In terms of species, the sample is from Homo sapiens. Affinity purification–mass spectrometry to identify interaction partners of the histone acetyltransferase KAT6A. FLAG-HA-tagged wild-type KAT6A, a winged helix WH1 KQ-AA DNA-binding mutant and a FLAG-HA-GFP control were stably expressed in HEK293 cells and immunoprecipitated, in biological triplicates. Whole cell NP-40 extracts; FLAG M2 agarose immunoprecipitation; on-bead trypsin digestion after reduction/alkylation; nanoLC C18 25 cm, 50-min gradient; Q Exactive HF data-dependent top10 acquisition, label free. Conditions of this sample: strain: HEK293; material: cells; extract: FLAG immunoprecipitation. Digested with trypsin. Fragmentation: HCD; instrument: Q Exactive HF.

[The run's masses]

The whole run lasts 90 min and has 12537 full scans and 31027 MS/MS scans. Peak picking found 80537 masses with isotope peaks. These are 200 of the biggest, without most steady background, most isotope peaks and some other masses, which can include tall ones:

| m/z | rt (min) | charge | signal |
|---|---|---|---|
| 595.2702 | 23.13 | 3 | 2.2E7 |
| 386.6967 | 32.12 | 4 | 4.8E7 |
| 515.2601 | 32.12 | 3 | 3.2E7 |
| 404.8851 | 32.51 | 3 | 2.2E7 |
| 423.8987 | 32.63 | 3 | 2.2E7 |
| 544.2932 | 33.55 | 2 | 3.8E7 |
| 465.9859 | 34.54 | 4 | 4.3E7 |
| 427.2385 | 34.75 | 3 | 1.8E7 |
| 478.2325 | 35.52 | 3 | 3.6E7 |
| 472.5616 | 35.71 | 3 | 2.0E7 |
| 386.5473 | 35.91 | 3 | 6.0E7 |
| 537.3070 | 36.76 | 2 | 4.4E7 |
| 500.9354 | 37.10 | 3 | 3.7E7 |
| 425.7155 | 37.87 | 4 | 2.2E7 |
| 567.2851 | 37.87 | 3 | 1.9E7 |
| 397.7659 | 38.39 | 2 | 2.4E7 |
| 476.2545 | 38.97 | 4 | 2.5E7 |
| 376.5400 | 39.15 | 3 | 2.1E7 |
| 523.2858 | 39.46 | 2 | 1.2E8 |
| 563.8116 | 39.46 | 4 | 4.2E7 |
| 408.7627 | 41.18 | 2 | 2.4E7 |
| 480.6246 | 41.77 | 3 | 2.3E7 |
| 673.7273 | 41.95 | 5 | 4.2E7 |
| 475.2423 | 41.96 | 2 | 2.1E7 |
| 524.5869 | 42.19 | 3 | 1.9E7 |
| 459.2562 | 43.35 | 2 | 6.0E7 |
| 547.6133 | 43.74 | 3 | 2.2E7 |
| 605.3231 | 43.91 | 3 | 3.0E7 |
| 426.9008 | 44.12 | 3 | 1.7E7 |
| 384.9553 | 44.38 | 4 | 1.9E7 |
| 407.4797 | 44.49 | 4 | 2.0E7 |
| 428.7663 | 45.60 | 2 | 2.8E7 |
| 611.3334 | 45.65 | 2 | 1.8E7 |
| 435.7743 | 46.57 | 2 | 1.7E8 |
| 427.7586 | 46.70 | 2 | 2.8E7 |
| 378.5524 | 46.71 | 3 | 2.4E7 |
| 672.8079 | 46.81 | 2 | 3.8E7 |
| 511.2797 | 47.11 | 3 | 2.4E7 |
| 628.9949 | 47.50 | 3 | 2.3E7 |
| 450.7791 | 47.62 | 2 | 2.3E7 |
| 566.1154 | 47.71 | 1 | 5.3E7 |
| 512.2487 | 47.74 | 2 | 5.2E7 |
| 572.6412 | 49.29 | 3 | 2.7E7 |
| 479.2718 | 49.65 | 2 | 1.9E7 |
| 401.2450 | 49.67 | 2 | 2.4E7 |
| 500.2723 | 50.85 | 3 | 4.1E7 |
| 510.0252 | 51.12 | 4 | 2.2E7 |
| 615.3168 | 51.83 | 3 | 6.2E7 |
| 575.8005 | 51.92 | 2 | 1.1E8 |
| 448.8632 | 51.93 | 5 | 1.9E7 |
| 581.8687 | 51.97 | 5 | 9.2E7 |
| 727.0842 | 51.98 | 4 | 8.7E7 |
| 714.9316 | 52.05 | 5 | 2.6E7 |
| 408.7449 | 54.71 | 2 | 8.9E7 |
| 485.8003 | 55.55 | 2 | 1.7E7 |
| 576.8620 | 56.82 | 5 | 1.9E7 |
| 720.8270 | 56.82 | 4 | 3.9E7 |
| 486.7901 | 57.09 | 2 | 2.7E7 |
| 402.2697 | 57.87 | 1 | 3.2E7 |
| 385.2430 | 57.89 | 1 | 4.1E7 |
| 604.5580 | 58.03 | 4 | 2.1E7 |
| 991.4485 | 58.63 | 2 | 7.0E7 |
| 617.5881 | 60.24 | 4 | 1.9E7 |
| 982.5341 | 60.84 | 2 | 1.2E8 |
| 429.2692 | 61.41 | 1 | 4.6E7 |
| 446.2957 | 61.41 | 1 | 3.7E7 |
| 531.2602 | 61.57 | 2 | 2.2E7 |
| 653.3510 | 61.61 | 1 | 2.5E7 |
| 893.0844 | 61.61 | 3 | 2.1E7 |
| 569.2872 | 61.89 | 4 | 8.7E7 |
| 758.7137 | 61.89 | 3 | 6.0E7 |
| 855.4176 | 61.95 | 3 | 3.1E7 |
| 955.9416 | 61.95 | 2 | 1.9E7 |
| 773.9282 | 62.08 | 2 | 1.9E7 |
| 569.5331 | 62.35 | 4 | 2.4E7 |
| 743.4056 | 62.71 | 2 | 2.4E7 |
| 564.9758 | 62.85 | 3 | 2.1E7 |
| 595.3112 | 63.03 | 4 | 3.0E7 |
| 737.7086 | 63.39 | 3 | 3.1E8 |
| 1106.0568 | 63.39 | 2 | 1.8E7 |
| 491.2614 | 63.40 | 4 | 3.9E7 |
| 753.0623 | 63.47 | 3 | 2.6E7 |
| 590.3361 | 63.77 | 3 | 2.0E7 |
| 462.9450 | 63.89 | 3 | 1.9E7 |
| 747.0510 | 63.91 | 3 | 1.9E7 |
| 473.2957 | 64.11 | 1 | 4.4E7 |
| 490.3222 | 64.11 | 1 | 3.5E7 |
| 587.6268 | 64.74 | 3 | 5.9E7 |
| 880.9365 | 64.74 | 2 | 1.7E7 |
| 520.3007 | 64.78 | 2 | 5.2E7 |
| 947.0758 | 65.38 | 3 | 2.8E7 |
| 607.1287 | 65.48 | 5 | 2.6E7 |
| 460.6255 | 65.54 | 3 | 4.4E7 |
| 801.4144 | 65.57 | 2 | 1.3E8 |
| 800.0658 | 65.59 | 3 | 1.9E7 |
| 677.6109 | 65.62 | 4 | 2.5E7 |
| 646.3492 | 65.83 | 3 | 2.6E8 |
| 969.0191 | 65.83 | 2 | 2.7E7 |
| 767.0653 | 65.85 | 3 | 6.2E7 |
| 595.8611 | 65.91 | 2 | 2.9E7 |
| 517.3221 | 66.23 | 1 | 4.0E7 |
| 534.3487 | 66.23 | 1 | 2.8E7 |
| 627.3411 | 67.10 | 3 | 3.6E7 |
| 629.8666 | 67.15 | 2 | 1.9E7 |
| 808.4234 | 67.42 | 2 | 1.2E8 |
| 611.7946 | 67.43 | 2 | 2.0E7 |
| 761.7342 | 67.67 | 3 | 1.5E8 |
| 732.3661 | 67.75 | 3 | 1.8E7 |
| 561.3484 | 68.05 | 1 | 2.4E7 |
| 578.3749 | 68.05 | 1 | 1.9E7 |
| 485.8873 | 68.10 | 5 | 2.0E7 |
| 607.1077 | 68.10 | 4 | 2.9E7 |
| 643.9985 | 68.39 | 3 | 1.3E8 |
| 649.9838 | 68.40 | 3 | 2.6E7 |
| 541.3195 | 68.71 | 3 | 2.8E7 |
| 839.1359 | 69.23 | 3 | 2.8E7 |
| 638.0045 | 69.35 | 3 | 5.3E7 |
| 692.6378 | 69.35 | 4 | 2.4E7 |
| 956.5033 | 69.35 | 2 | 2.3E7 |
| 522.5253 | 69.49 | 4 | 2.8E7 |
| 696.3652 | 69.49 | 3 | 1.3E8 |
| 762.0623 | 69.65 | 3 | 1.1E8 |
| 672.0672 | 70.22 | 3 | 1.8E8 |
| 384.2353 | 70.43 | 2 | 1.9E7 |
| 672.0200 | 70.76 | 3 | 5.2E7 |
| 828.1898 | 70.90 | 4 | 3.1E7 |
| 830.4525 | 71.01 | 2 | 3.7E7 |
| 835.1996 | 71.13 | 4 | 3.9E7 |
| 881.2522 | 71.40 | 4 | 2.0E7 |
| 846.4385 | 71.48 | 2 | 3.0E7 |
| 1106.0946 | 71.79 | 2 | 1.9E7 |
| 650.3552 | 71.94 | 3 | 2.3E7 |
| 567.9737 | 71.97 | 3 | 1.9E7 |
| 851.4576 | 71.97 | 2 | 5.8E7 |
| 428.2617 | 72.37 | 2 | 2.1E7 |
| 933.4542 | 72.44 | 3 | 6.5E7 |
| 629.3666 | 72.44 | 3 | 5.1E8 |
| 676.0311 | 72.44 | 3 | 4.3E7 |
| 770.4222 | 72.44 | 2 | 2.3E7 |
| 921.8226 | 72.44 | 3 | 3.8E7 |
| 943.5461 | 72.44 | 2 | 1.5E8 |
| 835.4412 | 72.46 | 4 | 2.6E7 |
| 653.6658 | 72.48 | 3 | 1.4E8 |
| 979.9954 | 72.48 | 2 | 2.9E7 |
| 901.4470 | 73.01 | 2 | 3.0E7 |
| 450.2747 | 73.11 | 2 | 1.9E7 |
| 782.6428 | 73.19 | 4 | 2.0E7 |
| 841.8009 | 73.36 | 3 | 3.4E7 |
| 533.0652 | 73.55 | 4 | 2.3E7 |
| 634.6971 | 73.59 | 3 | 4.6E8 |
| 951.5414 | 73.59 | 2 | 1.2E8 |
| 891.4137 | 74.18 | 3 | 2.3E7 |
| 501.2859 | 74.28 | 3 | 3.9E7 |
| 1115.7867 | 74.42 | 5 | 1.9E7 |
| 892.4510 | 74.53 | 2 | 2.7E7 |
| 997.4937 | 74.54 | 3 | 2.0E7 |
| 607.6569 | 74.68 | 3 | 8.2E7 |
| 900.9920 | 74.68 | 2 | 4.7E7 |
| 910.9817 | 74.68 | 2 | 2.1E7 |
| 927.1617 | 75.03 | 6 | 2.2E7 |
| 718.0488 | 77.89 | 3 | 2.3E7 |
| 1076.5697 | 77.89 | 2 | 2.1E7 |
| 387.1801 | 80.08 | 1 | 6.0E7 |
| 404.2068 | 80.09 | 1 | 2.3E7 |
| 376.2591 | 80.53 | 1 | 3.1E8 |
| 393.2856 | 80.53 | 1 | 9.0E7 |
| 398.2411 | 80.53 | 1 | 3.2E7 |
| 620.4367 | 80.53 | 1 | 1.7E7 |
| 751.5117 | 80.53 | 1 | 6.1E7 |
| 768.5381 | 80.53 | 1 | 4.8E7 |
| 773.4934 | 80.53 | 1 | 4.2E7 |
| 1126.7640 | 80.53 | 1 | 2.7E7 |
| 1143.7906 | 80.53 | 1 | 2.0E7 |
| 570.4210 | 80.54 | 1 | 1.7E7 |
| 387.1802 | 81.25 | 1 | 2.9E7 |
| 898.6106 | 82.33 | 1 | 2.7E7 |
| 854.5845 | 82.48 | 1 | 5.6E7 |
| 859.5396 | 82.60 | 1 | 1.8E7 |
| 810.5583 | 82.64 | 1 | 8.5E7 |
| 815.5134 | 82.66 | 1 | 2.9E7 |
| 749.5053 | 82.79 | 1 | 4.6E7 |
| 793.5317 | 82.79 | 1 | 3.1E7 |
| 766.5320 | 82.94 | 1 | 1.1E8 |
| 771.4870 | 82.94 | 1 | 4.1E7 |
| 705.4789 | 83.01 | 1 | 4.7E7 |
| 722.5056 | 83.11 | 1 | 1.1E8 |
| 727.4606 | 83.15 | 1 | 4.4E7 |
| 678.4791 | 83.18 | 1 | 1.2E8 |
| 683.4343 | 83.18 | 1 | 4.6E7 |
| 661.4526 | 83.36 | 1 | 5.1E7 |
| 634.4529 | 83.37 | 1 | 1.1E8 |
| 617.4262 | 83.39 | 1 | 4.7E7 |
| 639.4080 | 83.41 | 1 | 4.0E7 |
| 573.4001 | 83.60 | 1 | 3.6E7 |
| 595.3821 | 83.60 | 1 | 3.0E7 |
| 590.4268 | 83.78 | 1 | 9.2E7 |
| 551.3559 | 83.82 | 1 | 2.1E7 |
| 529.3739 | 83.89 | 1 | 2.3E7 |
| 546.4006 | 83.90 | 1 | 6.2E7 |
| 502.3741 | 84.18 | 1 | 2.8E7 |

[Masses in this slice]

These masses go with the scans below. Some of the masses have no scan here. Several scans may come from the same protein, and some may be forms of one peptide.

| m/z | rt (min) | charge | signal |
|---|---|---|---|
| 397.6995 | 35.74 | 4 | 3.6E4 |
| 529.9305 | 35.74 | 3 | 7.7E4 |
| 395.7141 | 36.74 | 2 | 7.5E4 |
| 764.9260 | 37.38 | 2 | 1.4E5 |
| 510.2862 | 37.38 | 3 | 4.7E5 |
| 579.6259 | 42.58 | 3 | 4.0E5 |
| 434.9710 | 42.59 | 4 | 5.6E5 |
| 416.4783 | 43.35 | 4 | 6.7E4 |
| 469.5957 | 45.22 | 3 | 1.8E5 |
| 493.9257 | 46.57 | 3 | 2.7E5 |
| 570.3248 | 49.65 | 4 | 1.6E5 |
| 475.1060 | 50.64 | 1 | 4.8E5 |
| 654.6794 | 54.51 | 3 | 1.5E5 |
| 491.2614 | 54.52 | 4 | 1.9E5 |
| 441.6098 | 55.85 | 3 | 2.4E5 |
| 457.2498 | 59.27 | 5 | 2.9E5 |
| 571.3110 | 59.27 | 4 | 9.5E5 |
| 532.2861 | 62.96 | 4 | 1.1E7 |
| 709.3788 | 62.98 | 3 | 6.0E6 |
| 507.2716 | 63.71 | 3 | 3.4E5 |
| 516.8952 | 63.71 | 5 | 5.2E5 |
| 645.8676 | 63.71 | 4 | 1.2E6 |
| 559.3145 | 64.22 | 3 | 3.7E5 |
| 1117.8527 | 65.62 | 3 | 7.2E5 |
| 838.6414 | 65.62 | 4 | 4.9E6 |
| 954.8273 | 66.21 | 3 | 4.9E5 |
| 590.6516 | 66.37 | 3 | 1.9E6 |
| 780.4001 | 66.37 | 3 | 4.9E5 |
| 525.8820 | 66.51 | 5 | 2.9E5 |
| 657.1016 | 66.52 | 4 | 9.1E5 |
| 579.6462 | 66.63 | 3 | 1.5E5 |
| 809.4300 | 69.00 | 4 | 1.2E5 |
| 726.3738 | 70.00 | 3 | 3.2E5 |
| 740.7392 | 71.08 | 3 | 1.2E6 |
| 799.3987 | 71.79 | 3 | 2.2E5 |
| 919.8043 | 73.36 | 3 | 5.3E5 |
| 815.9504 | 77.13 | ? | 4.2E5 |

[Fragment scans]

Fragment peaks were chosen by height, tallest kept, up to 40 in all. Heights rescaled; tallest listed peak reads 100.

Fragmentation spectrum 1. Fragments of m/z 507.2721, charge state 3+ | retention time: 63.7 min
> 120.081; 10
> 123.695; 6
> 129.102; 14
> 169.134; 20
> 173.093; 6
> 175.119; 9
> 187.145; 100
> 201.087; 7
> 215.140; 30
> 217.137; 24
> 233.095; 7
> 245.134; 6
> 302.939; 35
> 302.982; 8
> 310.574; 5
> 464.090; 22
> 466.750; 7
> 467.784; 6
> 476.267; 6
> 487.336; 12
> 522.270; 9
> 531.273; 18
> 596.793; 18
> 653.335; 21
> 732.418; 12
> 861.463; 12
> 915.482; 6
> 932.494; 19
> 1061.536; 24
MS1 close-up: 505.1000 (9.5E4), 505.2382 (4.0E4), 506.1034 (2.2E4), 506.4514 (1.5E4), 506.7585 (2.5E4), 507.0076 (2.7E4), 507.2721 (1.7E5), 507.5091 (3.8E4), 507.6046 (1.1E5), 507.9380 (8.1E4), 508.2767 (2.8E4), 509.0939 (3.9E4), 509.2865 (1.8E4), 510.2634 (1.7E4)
Possible peptides:
1. TLLMEAENMALKR (99%)
Source protein: Centrosome-associated protein ALMS1 (ALMS1, Q8TCU4)
Marked peaks: 173.093 is int EA-28, 175.119 is y1, 187.145 is a2, 201.087 is int EA, 215.140 is b2, 217.137 is int LM-28, 245.134 is int LM, 466.750 is y8^2, 487.336 is y4, 522.270 is y9-18^2, 531.273 is y9^2, 596.793 is y10^2, 653.335 is y11^2, 732.418 is y6, 861.463 is y7, 915.482 is y8-17, 932.494 is y8, 1061.536 is y9

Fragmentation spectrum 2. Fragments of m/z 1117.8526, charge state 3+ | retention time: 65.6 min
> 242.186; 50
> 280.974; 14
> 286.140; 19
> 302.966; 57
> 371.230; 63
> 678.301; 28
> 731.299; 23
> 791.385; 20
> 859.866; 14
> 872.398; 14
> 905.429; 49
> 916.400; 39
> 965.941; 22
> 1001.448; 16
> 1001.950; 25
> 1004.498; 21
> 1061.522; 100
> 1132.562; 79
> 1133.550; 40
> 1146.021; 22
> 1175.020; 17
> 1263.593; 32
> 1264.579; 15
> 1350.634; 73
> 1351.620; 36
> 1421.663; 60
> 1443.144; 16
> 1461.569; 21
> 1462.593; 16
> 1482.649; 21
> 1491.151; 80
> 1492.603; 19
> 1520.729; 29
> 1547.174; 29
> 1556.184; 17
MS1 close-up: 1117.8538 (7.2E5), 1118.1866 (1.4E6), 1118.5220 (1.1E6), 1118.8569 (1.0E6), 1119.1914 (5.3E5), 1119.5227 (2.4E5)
Possible peptides:
1. LKEPGGGSFRDDDDINDVASMAGVNLSEESAR (90%)
Source protein: Transcription initiation factor TFIID subunit 4 (TAF4, O00268)
Marked peaks: 242.186 is b2, 286.140 is int DVA, 371.230 is b3, 678.301 is y6, 791.385 is y7, 905.429 is y8, 916.400 is b17^2, 965.941 is b18^2, 1001.448 is b19^2, 1001.950 is b19^2 M+1, 1004.498 is y9, 1061.522 is y10, 1132.562 is y11, 1146.021 is b22^2, 1263.593 is y12, 1350.634 is y13, 1421.663 is y14, 1482.649 is y29-17^2, 1491.151 is y29^2, 1520.729 is y15, 1547.174 is y30-17^2

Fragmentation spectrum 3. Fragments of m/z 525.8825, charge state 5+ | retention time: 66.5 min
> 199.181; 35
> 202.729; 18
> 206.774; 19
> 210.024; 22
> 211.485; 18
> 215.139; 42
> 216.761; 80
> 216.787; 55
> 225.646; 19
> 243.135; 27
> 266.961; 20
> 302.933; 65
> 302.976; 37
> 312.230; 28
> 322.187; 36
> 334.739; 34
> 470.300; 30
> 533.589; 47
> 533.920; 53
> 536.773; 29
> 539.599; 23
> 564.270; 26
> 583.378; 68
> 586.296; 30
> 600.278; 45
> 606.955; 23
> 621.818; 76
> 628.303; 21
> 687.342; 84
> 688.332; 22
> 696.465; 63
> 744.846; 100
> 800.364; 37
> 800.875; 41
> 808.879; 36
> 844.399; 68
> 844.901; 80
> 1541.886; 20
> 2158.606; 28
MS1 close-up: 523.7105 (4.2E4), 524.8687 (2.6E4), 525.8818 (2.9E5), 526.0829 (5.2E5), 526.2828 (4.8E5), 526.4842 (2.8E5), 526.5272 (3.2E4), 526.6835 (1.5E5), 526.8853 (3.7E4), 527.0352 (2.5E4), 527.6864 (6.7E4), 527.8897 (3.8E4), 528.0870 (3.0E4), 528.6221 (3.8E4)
Possible peptides:
1. IIKEVLLEAQDMAVRDHNVEFR (90%)
Source protein: Large ribosomal subunit protein uL22m (MRPL22, Q9NWU5)
Marked peaks: 199.181 is a2, 215.139 is int LE-28, 243.135 is int LE, 322.187 is y2, 536.773 is y8^2, 539.599 is y13^3, 583.378 is b5, 586.296 is y9^2, 621.818 is y10^2, 687.342 is y11^2, 696.465 is b6, 744.846 is y12^2, 800.364 is y13-17^2, 808.879 is y13^2, 844.399 is y14^2, 844.901 is y14^2 M+1

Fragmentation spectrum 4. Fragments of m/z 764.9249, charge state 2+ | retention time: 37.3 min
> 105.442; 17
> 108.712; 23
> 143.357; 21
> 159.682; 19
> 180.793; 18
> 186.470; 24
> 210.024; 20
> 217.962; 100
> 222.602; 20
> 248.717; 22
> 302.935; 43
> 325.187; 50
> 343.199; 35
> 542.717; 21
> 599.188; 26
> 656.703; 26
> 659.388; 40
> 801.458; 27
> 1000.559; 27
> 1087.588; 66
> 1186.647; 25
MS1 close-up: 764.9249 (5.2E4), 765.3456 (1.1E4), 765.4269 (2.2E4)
Possible peptides:
1. ALSAVSAQAAAAQKNK (90%)
Source protein: Transcription initiation factor TFIID subunit 4 (TAF4, O00268)
Marked peaks: 325.187 is b4-18, 343.199 is b4, 659.388 is y6, 801.458 is y8, 1000.559 is y10, 1087.588 is y11, 1186.647 is y12

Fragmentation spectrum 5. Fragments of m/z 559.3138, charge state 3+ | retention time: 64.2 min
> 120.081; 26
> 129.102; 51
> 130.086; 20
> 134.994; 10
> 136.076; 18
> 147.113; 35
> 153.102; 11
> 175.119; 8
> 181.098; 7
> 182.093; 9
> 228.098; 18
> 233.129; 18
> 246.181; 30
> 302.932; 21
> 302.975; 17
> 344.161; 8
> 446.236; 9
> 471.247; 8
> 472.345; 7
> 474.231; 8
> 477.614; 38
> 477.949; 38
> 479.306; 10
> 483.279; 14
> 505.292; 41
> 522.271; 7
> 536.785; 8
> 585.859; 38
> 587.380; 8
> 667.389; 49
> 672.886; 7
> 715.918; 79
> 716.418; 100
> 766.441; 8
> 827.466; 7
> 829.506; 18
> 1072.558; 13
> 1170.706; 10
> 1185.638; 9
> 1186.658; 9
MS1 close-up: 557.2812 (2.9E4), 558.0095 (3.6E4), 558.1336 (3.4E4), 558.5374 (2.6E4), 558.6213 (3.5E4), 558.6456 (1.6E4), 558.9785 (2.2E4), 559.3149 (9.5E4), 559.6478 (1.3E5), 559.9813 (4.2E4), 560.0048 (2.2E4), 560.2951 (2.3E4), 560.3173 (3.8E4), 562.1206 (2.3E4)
Possible peptides:
1. GSTPYGGVKLEDLIVK (99%)
Source protein: Acetyl-CoA acetyltransferase, mitochondrial (ACAT1, P24752)
Marked peaks: 129.102 is y1-18, 130.086 is y1-17, 136.076 is Imm-Y, 147.113 is y1, 228.098 is b3-18, 246.181 is y2, 471.247 is int LEDL, 472.345 is y4, 477.614 is y13^3, 477.949 is y13^3 M+1, 479.306 is y8^2, 585.859 is y11^2, 587.380 is y5, 667.389 is y12^2, 715.918 is y13^2, 716.418 is y6, 766.441 is y14^2, 829.506 is y7, 1170.706 is y11

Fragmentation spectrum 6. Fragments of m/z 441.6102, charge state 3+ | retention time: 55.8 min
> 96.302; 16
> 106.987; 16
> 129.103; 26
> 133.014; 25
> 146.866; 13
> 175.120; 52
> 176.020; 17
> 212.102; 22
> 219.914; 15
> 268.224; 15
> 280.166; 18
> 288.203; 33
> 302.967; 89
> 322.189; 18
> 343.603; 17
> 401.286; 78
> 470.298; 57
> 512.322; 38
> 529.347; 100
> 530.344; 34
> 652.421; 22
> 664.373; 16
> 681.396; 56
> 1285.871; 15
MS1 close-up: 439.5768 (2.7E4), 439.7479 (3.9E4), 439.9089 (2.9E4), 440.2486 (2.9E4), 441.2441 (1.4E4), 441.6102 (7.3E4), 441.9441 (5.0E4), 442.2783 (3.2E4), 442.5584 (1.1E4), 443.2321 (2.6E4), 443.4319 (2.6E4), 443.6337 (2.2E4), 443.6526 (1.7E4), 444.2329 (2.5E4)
Possible peptides:
1. KVLEPNIQLIR (99%)
Source protein: Zinc finger and BTB domain-containing protein 39 (ZBTB39, O15060)
Marked peaks: 175.120 is y1, 212.102 is int PN, 288.203 is y2, 401.286 is y3, 470.298 is b4, 512.322 is y4-17, 529.347 is y4, 664.373 is b6-17, 681.396 is b6

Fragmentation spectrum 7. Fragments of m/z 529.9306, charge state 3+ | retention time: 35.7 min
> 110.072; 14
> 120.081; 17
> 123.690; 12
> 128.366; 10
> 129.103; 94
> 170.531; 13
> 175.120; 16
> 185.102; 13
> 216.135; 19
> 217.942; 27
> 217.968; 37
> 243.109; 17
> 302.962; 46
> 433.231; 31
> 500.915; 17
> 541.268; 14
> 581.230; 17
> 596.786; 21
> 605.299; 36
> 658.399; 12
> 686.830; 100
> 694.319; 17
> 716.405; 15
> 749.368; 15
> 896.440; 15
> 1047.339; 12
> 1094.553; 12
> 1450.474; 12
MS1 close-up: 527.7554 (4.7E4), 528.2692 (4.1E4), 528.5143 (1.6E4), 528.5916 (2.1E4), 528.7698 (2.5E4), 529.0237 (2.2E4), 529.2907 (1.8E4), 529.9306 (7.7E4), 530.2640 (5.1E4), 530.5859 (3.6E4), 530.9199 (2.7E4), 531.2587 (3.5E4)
Possible peptides:
1. SKYQTDLYERER (90%)
Source protein: Peptidyl-prolyl cis-trans isomerase-like 4 (PPIL4, Q8WUA2)
Marked peaks: 175.120 is y1, 216.135 is b2, 433.231 is y6^2, 541.268 is y8^2, 596.786 is y9-17^2, 605.299 is y9^2, 686.830 is y10^2

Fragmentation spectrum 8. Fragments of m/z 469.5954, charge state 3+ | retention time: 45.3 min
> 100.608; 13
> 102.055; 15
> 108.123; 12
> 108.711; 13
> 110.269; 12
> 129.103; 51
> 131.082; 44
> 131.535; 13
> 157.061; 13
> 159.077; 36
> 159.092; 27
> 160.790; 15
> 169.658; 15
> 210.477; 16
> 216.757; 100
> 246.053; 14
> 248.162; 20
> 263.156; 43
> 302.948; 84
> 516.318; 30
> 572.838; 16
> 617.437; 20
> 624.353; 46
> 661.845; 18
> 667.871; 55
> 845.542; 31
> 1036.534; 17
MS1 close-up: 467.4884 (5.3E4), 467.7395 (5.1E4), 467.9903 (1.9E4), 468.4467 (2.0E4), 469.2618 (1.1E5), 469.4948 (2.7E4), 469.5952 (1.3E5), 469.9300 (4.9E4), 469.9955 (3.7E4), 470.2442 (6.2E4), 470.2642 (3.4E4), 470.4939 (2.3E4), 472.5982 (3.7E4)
Possible peptides:
1. ASSEWDIKKLTK isolated at M+1 (99%)
Source protein: A-kinase anchor protein 11 (AKAP11, Q9UKA4)
Marked peaks: 102.055 is Imm-E, 129.103 is y1-18, 131.082 is a2, 159.077 is b2, 159.092 is Imm-W, 248.162 is y2, 516.318 is y8^2, 617.437 is y5, 624.353 is y10^2, 667.871 is y11^2, 845.542 is y7

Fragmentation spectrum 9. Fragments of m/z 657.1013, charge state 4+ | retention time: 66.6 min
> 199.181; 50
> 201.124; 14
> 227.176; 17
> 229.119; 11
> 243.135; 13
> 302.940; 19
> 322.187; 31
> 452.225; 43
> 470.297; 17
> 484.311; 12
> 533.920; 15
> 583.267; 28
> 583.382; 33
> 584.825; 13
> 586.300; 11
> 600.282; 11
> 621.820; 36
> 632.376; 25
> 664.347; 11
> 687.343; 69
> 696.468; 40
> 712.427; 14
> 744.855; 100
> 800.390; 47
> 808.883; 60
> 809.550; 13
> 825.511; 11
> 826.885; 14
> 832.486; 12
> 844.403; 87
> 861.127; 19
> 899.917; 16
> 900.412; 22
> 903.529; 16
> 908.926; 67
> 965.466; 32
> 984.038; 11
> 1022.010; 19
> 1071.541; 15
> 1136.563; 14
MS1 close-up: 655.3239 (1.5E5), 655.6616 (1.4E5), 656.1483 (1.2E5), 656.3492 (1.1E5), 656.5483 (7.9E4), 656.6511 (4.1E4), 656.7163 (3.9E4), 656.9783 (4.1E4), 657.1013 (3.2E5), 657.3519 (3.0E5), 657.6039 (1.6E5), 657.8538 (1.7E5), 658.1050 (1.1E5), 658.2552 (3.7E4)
The same neutral mass as scan 3, in a different charge state and at about the same time. The peaks in common include scan 3's b6, y2, y9^2, y10^2, y11^2, y12^2, y13^2 and y14^2.
Possible peptides:
1. IIKEVLLEAQDMAVRDHNVEFR (99%)
Source protein: Large ribosomal subunit protein uL22m (MRPL22, Q9NWU5)
Marked peaks: 199.181 is a2, 201.124 is int EV-28, 227.176 is b2, 229.119 is int EV, 243.135 is int LE, 322.187 is y2, 470.297 is int IKEV, 484.311 is b4, 583.382 is b5, 586.300 is y9^2, 621.820 is y10^2, 664.347 is y5, 687.343 is y11^2, 696.468 is b6, 744.855 is y12^2, 808.883 is y13^2, 809.550 is b7, 844.403 is y14^2, 899.917 is y15-18^2, 900.412 is y15-17^2, 908.926 is y15^2, 965.466 is y16^2, 1022.010 is y17^2, 1071.541 is y18^2

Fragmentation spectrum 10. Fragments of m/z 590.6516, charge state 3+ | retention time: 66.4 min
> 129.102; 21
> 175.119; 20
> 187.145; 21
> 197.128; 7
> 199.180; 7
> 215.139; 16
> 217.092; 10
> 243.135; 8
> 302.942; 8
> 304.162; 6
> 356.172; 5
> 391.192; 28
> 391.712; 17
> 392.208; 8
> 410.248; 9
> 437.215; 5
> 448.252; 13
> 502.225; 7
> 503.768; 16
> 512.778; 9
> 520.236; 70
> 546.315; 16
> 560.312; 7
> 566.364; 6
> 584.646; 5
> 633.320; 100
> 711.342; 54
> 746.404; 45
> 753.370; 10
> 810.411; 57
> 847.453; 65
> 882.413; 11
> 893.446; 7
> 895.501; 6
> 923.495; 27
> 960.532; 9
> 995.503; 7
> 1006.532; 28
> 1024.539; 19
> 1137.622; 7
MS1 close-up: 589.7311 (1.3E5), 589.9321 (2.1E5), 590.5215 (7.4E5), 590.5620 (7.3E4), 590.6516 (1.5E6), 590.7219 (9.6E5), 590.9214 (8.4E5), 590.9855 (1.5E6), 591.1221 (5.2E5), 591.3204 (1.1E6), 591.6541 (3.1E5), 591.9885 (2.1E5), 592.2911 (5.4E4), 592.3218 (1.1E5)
Possible peptides:
1. GPVREGDVLTLLESER (99%)
Source protein: Small ribosomal subunit protein eS28 (RPS28, P62857)
Marked peaks: 175.119 is y1, 187.145 is int LT-28, 197.128 is int PV, 215.139 is int LT, 243.135 is int LE, 304.162 is y2, 356.172 is b7^2, 391.192 is y3, 410.248 is b4, 502.225 is y4-18, 503.768 is b10-18^2, 512.778 is b10^2, 520.236 is y4, 560.312 is b11-18^2, 584.646 is precursor-18^3, 633.320 is y5, 711.342 is b7, 746.404 is y6, 810.411 is b8, 847.453 is y7, 895.501 is a9, 923.495 is b9, 960.532 is y8, 1006.532 is b10-18, 1024.539 is b10, 1137.622 is b11

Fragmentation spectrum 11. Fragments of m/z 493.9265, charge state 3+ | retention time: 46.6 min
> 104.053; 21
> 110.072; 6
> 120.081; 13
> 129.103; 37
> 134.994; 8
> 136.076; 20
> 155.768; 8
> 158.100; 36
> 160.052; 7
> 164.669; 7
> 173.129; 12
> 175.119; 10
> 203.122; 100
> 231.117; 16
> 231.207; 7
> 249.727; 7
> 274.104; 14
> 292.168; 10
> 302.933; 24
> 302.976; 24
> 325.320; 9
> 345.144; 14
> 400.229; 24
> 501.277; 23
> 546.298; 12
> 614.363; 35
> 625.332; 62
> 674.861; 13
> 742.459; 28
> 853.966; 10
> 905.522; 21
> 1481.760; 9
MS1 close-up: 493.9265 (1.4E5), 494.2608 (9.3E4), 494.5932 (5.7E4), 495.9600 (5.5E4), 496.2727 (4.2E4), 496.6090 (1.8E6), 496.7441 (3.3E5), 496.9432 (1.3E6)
Possible peptides:
1. MVSADAYKITPGAR (99%)
Source protein: 2',3'-cyclic-nucleotide 3'-phosphodiesterase (CNP, P09543)
Marked peaks: 104.053 is Imm-M, 136.076 is Imm-Y, 175.119 is y1, 203.122 is a2, 231.117 is b2, 274.104 is int SAD, 292.168 is int YK, 345.144 is int SADA, 400.229 is y4, 501.277 is y5, 546.298 is y10^2, 614.363 is y6, 625.332 is y12^2, 674.861 is y13^2, 742.459 is y7, 905.522 is y8

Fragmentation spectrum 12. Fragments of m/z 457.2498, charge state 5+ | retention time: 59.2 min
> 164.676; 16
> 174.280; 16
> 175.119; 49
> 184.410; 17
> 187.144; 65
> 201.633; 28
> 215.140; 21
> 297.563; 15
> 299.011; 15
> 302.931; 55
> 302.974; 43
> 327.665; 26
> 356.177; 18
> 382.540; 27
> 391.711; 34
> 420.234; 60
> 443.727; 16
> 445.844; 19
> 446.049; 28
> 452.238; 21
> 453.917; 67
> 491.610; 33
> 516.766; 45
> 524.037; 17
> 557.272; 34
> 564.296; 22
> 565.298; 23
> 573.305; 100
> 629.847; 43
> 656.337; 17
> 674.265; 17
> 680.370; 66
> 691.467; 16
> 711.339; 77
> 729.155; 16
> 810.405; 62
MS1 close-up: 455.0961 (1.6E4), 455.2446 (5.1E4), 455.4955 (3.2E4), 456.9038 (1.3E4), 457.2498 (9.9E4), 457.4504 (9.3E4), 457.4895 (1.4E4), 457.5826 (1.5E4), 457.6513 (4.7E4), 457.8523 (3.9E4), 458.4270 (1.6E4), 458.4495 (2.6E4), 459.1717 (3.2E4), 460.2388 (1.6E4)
Compared with scan 10, this peptide measures about 512.28 Da heavier. The peaks in common include scan 10's b7, b7^2, b8 and y1.
Possible peptides:
1. GPVREGDVLTLLESEREARR (90%)
Source protein: Small ribosomal subunit protein eS28 (RPS28, P62857)
Marked peaks: 175.119 is y1, 187.144 is int LT-28, 201.633 is y3^2, 215.140 is int LT, 356.177 is b7^2, 382.540 is y9^3, 420.234 is y10^3, 443.727 is y7-17^2, 445.844 is y19^5, 446.049 is y19^5 M+1, 452.238 is y7^2, 453.917 is y11^3, 491.610 is y12^3, 516.766 is y8^2, 564.296 is y9-18^2, 573.305 is y9^2, 629.847 is y10^2, 680.370 is y11^2, 711.339 is b7, 810.405 is b8

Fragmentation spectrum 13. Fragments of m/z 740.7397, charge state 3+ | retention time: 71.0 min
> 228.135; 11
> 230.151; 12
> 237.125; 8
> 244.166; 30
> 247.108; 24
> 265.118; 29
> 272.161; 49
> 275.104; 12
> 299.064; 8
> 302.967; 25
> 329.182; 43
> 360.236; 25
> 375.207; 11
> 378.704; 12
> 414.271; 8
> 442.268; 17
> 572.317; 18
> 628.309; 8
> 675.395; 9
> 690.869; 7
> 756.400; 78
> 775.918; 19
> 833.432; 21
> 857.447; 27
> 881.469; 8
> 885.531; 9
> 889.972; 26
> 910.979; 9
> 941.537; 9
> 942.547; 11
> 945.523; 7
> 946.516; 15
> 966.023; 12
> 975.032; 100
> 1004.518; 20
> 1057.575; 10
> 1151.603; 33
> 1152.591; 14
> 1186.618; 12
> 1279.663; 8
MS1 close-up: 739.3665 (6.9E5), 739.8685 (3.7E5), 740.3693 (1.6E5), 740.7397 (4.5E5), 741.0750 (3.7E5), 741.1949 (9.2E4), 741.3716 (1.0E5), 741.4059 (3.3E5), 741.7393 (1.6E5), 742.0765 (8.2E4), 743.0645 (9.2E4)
Possible peptides: no reliable match

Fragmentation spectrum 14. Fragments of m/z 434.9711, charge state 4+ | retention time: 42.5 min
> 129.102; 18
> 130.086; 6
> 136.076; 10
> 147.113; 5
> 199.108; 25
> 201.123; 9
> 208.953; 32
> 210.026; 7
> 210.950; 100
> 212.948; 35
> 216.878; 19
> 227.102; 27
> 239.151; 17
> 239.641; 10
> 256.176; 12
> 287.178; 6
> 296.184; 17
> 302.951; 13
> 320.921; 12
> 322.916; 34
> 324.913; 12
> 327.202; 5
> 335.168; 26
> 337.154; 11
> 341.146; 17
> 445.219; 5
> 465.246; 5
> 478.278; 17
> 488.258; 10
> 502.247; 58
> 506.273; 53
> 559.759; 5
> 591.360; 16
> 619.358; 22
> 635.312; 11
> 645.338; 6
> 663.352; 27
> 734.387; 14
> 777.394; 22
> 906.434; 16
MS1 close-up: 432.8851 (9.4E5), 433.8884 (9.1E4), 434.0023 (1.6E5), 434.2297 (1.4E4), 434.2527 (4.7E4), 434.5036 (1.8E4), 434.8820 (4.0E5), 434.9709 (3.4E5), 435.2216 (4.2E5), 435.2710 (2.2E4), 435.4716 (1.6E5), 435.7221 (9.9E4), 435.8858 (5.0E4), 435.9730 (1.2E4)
Possible peptides:
1. VRYSLDPENPTKSCK (99%)
Source protein: Large ribosomal subunit protein uL22 (RPL17, P18621)
Marked peaks: 129.102 is y1-18, 130.086 is y1-17, 136.076 is Imm-Y, 147.113 is y1, 199.108 is int PT, 201.123 is int SL, 227.102 is int PE, 239.151 is b2-17, 256.176 is b2, 327.202 is int PTK, 335.168 is y9^3, 337.154 is y3, 341.146 is int PEN, 465.246 is y4, 478.278 is a4, 488.258 is b4-18, 502.247 is y9^2, 506.273 is b4, 559.759 is y10^2, 591.360 is a5, 619.358 is b5, 645.338 is y6-18, 663.352 is y6, 734.387 is b6, 777.394 is y7, 906.434 is y8

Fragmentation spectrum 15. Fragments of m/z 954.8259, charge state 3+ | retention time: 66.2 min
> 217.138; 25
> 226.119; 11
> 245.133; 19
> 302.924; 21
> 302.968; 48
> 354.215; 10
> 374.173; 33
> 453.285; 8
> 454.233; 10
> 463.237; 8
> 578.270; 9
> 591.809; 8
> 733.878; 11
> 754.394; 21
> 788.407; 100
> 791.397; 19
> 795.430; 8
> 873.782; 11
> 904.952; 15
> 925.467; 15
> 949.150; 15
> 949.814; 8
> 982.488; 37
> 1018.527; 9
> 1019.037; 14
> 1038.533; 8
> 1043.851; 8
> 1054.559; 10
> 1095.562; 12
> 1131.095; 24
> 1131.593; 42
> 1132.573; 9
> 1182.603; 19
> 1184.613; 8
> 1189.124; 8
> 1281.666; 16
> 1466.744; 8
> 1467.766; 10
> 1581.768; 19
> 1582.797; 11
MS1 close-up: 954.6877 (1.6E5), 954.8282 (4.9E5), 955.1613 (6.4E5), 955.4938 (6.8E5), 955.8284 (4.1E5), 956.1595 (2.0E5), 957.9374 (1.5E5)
Possible peptides:
1. MLEIDPQKVNIN(deam)GGAVSLGHPIGMSGAR (95%)
Source protein: Acetyl-CoA acetyltransferase, mitochondrial (ACAT1, P24752)
Marked peaks: 217.138 is a2, 226.119 is int PQ, 245.133 is b2, 354.215 is int PQK, 374.173 is b3, 454.233 is y9-18^2, 463.237 is y9^2, 578.270 is y6, 591.809 is y12^2, 733.878 is y16^2, 788.407 is y8, 791.397 is b15^2, 904.952 is y19^2, 925.467 is y9, 949.150 is precursor-17^3, 982.488 is y10, 1018.527 is y21^2, 1019.037 is y21^2 M+1, 1054.559 is b9, 1095.562 is y11, 1131.095 is y23^2, 1131.593 is y23^2 M+1, 1182.603 is y12, 1466.744 is y16, 1581.768 is b15

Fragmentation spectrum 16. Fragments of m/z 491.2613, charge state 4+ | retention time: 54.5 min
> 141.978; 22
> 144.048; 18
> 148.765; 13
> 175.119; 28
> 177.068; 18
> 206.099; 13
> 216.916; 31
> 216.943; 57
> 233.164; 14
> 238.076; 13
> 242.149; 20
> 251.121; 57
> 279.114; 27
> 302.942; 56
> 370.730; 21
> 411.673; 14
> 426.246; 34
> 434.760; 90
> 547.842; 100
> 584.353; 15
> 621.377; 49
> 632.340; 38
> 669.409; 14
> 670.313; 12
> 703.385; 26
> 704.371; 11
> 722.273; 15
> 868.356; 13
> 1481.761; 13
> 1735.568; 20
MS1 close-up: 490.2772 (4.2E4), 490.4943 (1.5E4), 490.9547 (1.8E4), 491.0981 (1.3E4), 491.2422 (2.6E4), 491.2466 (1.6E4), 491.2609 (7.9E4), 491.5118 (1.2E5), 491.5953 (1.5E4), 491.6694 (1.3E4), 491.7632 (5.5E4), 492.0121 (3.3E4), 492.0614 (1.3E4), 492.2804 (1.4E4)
Possible peptides:
1. SC(cam)KDETFLLQAPLQRR (90%)
Source protein: Transcription initiation factor TFIID subunit 4 (TAF4, O00268)
Marked peaks: 175.119 is y1, 242.149 is int LQ, 370.730 is y6^2, 426.246 is y7-17^2, 434.760 is y7^2, 547.842 is y9^2, 621.377 is y10^2, 669.409 is y5, 868.356 is b7

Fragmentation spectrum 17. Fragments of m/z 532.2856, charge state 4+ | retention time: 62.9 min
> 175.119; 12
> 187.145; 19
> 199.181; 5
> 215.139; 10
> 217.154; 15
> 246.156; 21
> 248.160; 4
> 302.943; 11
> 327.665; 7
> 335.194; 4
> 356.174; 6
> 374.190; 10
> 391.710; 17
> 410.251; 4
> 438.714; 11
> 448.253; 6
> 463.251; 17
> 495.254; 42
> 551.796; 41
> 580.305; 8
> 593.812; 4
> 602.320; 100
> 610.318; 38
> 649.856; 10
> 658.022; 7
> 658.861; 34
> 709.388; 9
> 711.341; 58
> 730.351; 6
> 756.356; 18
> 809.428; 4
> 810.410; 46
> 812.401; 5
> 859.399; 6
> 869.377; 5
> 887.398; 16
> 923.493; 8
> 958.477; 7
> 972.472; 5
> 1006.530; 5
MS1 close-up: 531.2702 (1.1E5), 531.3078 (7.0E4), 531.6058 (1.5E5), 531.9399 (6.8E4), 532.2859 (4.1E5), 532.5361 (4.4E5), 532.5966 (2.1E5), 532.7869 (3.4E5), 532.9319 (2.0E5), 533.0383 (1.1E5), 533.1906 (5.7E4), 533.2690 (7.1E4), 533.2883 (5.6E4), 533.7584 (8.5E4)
Relative to scan 12, this peptide measures about 156.10 Da lighter. Recurring here: that scan's b7, b7^2, b8 and y1. Moved by the same mass, divided by the ion's charge: scan 12's y7^2 to 374.190 (y6^2 here), y8^2 to 438.714 (y7^2 here), y9^2 to 495.254 (y8^2 here), y10^2 to 551.796 (y9^2 here), y11^2 to 602.320 (y10^2 here).
Possible peptides:
1. GPVREGDVLTLLESEREAR (99%)
Source protein: Small ribosomal subunit protein eS28 (RPS28, P62857)
Marked peaks: 175.119 is y1, 187.145 is int LT-28, 215.139 is int LT, 246.156 is y2, 356.174 is b7^2, 374.190 is y6^2, 410.251 is b4, 438.714 is y7^2, 495.254 is y8^2, 551.796 is y9^2, 593.812 is y10-17^2, 602.320 is y10^2, 649.856 is y11-18^2, 658.022 is y17^3, 658.861 is y11^2, 711.341 is b7, 730.351 is y6-17, 810.410 is b8, 923.493 is b9, 972.472 is y8-17, 1006.530 is b10-18
Probably mixed in: KTYTFDMVFGASTK, 3+, precursor 532.60. Ions: 248.160 is y2, 335.194 is y3, 463.251 is y5, 610.318 is y6, 709.388 is y7, 756.356 is b6, 887.398 is b7

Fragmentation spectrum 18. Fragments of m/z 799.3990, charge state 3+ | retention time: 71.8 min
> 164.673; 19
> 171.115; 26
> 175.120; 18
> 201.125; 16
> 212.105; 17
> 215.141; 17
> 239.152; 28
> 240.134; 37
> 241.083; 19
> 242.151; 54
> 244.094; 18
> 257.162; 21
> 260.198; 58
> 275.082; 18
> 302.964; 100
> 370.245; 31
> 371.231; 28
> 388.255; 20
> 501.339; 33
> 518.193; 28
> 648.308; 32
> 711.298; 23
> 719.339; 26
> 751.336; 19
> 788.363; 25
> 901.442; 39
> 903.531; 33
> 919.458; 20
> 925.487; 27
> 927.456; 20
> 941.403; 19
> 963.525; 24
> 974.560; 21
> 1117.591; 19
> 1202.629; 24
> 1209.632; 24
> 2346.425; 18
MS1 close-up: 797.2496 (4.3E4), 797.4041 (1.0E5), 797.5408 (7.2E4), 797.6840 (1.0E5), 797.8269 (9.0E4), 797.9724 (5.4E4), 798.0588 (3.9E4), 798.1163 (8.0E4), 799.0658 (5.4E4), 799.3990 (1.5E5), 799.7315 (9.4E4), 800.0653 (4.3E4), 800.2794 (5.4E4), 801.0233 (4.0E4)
Possible peptides:
1. QGEYGLASIC(cam)NGGGGASAMLIQKL isolated at M+1 (90%)
Source protein: Acetyl-CoA acetyltransferase, mitochondrial (ACAT1, P24752)
Marked peaks: 242.151 is int GLA, 260.198 is y2, 370.245 is y3-18, 371.231 is y3-17, 388.255 is y3, 501.339 is y4, 518.193 is b5-17, 648.308 is b6, 719.339 is b7, 788.363 is b8-18, 901.442 is b9-18, 903.531 is y8, 919.458 is b9, 974.560 is y9

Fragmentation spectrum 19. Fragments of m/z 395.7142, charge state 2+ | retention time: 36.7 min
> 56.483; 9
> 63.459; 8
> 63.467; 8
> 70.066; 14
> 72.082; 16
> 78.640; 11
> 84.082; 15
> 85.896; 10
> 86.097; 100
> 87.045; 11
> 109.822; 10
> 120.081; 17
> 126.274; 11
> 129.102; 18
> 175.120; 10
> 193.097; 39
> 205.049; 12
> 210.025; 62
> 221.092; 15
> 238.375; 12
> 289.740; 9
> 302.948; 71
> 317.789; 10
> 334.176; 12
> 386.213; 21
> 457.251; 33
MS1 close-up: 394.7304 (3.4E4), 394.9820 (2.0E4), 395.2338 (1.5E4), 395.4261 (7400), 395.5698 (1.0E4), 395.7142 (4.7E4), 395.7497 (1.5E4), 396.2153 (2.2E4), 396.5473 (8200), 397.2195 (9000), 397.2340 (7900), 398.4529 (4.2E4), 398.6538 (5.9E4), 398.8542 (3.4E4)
Possible peptides:
1. GYLAGPGR (98%)
Source protein: Centrosome-associated protein ALMS1 (ALMS1, Q8TCU4)
Marked peaks: 70.066 is Imm-P, 86.097 is Imm-L/I, 175.120 is y1, 193.097 is a2, 221.092 is b2, 334.176 is b3, 386.213 is y4, 457.251 is y5

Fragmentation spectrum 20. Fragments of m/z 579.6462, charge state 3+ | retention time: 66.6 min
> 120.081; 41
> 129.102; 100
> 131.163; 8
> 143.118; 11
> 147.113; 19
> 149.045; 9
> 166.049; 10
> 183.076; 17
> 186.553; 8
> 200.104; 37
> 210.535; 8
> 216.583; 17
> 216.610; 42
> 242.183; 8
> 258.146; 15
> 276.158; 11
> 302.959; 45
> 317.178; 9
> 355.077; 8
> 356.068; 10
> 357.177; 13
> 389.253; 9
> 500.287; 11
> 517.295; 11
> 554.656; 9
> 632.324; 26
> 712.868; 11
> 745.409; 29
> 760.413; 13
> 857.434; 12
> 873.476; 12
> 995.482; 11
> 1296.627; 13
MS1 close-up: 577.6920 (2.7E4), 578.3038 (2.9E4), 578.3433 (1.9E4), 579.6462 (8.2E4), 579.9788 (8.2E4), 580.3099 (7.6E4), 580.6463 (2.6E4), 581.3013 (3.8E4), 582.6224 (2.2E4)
Possible peptides:
1. AQLKFFEQLDQIEK (99%)
Source protein: Transcription initiation factor TFIID subunit 4 (TAF4, O00268)
Marked peaks: 120.081 is Imm-F, 129.102 is y1-18, 147.113 is y1, 183.076 is b2-17, 200.104 is b2, 258.146 is y2-18, 276.158 is y2, 357.177 is int QLD, 389.253 is int LKF, 517.295 is y4, 632.324 is y5, 712.868 is y11^2, 745.409 is y6, 760.413 is y12-18^2, 873.476 is y7, 1296.627 is y10

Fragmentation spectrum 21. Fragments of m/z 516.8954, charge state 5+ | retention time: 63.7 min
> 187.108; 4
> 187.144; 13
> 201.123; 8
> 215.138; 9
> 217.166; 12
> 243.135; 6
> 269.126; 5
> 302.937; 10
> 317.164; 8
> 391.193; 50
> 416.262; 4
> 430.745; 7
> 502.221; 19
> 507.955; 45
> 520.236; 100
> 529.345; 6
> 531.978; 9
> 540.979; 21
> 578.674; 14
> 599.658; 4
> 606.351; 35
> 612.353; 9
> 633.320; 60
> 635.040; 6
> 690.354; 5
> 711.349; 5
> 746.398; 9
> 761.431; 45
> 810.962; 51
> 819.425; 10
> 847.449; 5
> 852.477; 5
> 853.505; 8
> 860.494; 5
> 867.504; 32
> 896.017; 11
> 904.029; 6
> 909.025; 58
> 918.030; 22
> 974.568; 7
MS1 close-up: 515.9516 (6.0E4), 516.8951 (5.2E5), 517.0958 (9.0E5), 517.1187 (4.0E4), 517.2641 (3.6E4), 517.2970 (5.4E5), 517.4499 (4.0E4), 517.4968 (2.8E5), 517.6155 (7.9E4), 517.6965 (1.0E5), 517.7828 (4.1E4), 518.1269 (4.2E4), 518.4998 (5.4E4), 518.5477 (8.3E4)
Relative to scan 10, the neutral mass is about 810.51 Da heavier. The peaks in common include scan 10's y3, y4, y5, y6 and y7. Moved by the same mass, divided by the ion's charge: scan 10's b7^2 to 761.431 (b14^2 here), b10^2 to 918.030 (b17^2 here).
Possible peptides:
1. SIIRNVKGPVREGDVLTLLESER (90%)
Source protein: Small ribosomal subunit protein eS28 (RPS28, P62857)
Marked peaks: 187.144 is int LT-28, 201.123 is b2, 215.138 is int LT, 243.135 is int LE, 317.164 is y5^2, 391.193 is y3, 502.221 is y4-18, 507.955 is b14^3, 520.236 is y4, 540.979 is b15^3, 578.674 is b16^3, 612.353 is b17^3, 633.320 is y5, 746.398 is y6, 761.431 is b14^2, 810.962 is b15^2, 847.449 is y7, 867.504 is b16^2, 909.025 is b17-18^2, 918.030 is b17^2, 974.568 is b18^2

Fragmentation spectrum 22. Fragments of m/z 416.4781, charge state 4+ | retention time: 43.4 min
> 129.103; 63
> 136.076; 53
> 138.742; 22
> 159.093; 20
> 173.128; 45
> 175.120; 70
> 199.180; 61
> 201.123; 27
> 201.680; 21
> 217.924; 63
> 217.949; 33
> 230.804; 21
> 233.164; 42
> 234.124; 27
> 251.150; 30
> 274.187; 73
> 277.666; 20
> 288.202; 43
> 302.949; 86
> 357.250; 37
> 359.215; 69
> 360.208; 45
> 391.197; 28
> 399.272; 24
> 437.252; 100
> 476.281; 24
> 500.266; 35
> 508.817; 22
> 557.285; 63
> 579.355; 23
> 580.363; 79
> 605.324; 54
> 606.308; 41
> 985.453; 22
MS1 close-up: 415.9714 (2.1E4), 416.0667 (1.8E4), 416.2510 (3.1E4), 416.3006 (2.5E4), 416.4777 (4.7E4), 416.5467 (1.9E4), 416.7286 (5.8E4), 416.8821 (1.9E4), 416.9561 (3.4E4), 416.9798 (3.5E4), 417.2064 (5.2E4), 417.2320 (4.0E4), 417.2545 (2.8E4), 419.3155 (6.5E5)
Possible peptides:
1. KNSLRVEGDNIYVR (90%)
Source protein: Band 4.1-like protein 2 (EPB41L2, O43491)
Marked peaks: 136.076 is Imm-Y, 175.120 is y1, 274.187 is y2, 391.197 is int NIY, 437.252 is y3, 500.266 is b9^2, 557.285 is b10^2

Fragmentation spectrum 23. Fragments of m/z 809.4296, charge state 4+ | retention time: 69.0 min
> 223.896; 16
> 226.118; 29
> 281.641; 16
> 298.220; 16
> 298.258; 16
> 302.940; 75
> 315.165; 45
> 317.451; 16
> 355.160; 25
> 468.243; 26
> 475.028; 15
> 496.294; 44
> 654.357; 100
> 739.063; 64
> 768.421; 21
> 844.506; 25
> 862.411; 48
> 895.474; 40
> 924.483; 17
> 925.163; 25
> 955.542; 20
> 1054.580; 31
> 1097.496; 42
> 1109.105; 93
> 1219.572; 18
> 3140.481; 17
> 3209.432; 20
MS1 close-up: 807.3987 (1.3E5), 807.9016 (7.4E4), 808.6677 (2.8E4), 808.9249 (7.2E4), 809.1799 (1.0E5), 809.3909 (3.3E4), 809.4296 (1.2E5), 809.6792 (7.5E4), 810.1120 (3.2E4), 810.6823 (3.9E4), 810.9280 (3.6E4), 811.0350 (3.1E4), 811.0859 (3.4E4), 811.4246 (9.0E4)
Possible peptides:
1. SNIFSPQELPGSHVTEDVLKVSTIPGPAGQK isolated at M+2 (60%)
Source protein: Centrosome-associated protein ALMS1 (ALMS1, Q8TCU4), if the peptide is right
Marked peaks: 226.118 is int PQ, 315.165 is b3, 355.160 is int PQE, 468.243 is int PQEL, 654.357 is y7, 862.411 is b16^2, 895.474 is y26^3, 924.483 is y27^3, 1054.580 is y11

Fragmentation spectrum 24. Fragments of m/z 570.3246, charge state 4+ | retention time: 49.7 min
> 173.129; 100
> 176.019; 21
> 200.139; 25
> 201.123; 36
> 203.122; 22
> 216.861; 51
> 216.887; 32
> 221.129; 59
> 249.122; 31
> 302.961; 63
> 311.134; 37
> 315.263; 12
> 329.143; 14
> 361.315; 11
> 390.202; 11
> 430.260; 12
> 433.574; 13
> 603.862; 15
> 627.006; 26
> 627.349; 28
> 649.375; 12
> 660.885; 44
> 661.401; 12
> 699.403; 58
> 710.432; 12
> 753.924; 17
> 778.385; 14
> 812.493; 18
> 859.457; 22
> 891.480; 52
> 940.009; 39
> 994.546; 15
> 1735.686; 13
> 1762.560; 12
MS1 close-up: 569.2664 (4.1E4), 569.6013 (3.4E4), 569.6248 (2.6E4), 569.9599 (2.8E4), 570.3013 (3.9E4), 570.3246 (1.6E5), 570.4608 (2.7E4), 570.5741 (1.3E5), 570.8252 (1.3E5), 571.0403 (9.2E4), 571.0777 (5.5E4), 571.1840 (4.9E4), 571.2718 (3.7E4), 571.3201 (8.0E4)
Possible peptides:
1. SLAKPSTSSVNVLGHKELPSVK (90%)
Source protein: A-kinase anchor protein 11 (AKAP11, Q9UKA4)
Marked peaks: 173.129 is a2, 201.123 is b2, 430.260 is y4, 603.862 is y11^2, 627.006 is y18^3, 660.885 is y12^2, 710.432 is y13^2, 753.924 is y14^2, 859.457 is b9, 891.480 is y17^2, 940.009 is y18^2, 994.546 is y9

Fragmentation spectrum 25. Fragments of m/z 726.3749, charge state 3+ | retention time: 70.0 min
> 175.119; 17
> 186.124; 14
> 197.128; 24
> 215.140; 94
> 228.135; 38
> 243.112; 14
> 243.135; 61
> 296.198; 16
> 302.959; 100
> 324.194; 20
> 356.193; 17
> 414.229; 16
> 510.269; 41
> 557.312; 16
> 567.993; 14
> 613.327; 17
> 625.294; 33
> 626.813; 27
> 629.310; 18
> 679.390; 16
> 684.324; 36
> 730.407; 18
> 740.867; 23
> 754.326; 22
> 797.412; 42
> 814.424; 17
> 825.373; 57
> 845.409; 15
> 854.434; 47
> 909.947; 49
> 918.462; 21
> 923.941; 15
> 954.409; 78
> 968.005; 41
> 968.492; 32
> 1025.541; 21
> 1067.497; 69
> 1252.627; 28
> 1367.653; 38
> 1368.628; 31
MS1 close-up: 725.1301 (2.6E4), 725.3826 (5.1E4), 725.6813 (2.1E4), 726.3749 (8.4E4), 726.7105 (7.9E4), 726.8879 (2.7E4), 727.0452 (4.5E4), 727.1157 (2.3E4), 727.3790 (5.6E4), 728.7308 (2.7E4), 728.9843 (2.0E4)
Possible peptides:
1. ELVQNLLDGKIEAEDFTSR (99%)
Source protein: Transcription initiation factor TFIID subunit 4 (TAF4, O00268)
Marked peaks: 175.119 is y1, 186.124 is int GK, 215.140 is a2, 228.135 is int VQ, 243.135 is b2, 324.194 is b3-18, 356.193 is int QNL, 510.269 is y4, 625.294 is y5, 626.813 is y11^2, 679.390 is b6-18, 684.324 is y12^2, 740.867 is y13^2, 754.326 is y6, 797.412 is y14^2, 825.373 is y7, 845.409 is y15-18^2, 854.434 is y15^2, 909.947 is y16-17^2, 918.462 is y16^2, 954.409 is y8, 968.005 is y17^2, 1067.497 is y9, 1252.627 is y11, 1367.653 is y12

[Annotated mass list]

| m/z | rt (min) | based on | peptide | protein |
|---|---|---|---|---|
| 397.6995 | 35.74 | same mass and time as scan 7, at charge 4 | SKYQTDLYERER | PPIL4 |
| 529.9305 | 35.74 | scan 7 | SKYQTDLYERER | PPIL4 |
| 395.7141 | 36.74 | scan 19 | GYLAGPGR | ALMS1 |
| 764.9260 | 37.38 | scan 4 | ALSAVSAQAAAAQKNK | TAF4 |
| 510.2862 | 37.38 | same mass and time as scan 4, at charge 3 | ALSAVSAQAAAAQKNK | TAF4 |
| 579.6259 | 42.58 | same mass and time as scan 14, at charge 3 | VRYSLDPENPTKSCK | RPL17 |
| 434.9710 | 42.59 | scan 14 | VRYSLDPENPTKSCK | RPL17 |
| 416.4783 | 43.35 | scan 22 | KNSLRVEGDNIYVR | EPB41L2 |
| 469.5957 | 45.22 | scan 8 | ASSEWDIKKLTK isolated at M+1 | AKAP11 |
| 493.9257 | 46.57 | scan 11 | MVSADAYKITPGAR | CNP |
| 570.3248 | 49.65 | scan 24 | SLAKPSTSSVNVLGHKELPSVK | AKAP11 |
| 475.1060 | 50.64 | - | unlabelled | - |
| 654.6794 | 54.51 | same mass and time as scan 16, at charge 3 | SC(cam)KDETFLLQAPLQRR | TAF4 |
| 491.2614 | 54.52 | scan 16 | SC(cam)KDETFLLQAPLQRR | TAF4 |
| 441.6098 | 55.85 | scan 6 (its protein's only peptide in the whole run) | KVLEPNIQLIR | ZBTB39 (rests on one peptide) |
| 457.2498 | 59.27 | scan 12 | GPVREGDVLTLLESEREARR | RPS28 |
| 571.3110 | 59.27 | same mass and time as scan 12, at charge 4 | GPVREGDVLTLLESEREARR | RPS28 |
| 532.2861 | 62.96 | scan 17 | GPVREGDVLTLLESEREAR | RPS28 |
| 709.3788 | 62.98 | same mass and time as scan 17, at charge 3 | GPVREGDVLTLLESEREAR | RPS28 |
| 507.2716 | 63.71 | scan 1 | TLLMEAENMALKR | ALMS1 |
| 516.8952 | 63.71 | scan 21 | SIIRNVKGPVREGDVLTLLESER | RPS28 |
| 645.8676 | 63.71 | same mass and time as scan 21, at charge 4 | SIIRNVKGPVREGDVLTLLESER | RPS28 |
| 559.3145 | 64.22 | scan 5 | GSTPYGGVKLEDLIVK | ACAT1 |
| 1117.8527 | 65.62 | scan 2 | LKEPGGGSFRDDDDINDVASMAGVNLSEESAR | TAF4 |
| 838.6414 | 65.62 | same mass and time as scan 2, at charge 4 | LKEPGGGSFRDDDDINDVASMAGVNLSEESAR | TAF4 |
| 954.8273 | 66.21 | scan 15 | MLEIDPQKVNIN(deam)GGAVSLGHPIGMSGAR | ACAT1 |
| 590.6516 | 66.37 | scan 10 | GPVREGDVLTLLESER | RPS28 |
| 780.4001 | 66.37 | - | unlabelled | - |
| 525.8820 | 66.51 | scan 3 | IIKEVLLEAQDMAVRDHNVEFR | MRPL22 |
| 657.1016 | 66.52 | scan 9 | IIKEVLLEAQDMAVRDHNVEFR | MRPL22 |
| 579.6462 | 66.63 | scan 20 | AQLKFFEQLDQIEK | TAF4 |
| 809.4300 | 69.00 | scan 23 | SNIFSPQELPGSHVTEDVLKVSTIPGPAGQK isolated at M+2 (uncertain) | ALMS1, if the peptide is right |
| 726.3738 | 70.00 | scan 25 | ELVQNLLDGKIEAEDFTSR | TAF4 |
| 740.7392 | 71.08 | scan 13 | unlabelled | - |
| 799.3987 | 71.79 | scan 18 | QGEYGLASIC(cam)NGGGGASAMLIQKL isolated at M+1 | ACAT1 |
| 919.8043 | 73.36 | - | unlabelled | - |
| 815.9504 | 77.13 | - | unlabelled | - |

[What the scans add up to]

- Scans 1 and 19: 2 peptides of Centrosome-associated protein ALMS1 (ALMS1, Q8TCU4). These scans cover residues 2264-2276 and 4015-4022 of its 4168 residues. Scan 23 may belong here too.
- Scans 2, 4, 16, 20 and 25: 5 peptides of Transcription initiation factor TFIID subunit 4 (TAF4, O00268). These scans cover residues 622-640, 804-851, 866-881 and 942-955 of its 1085 residues.
- Scans 5, 15 and 18: 3 peptides of Acetyl-CoA acetyltransferase, mitochondrial (ACAT1, P24752). These scans cover residues 166-181, 366-393 and 404-427 of its 427 residues.
- Scans 8 and 24: 2 peptides of A-kinase anchor protein 11 (AKAP11, Q9UKA4). These scans cover residues 244-265 and 1111-1122 of its 1901 residues.
- Scans 10, 12, 17 and 21: 4 peptides of Small ribosomal subunit protein eS28 (RPS28, P62857). These scans cover residues 41-67 of its 69 residues.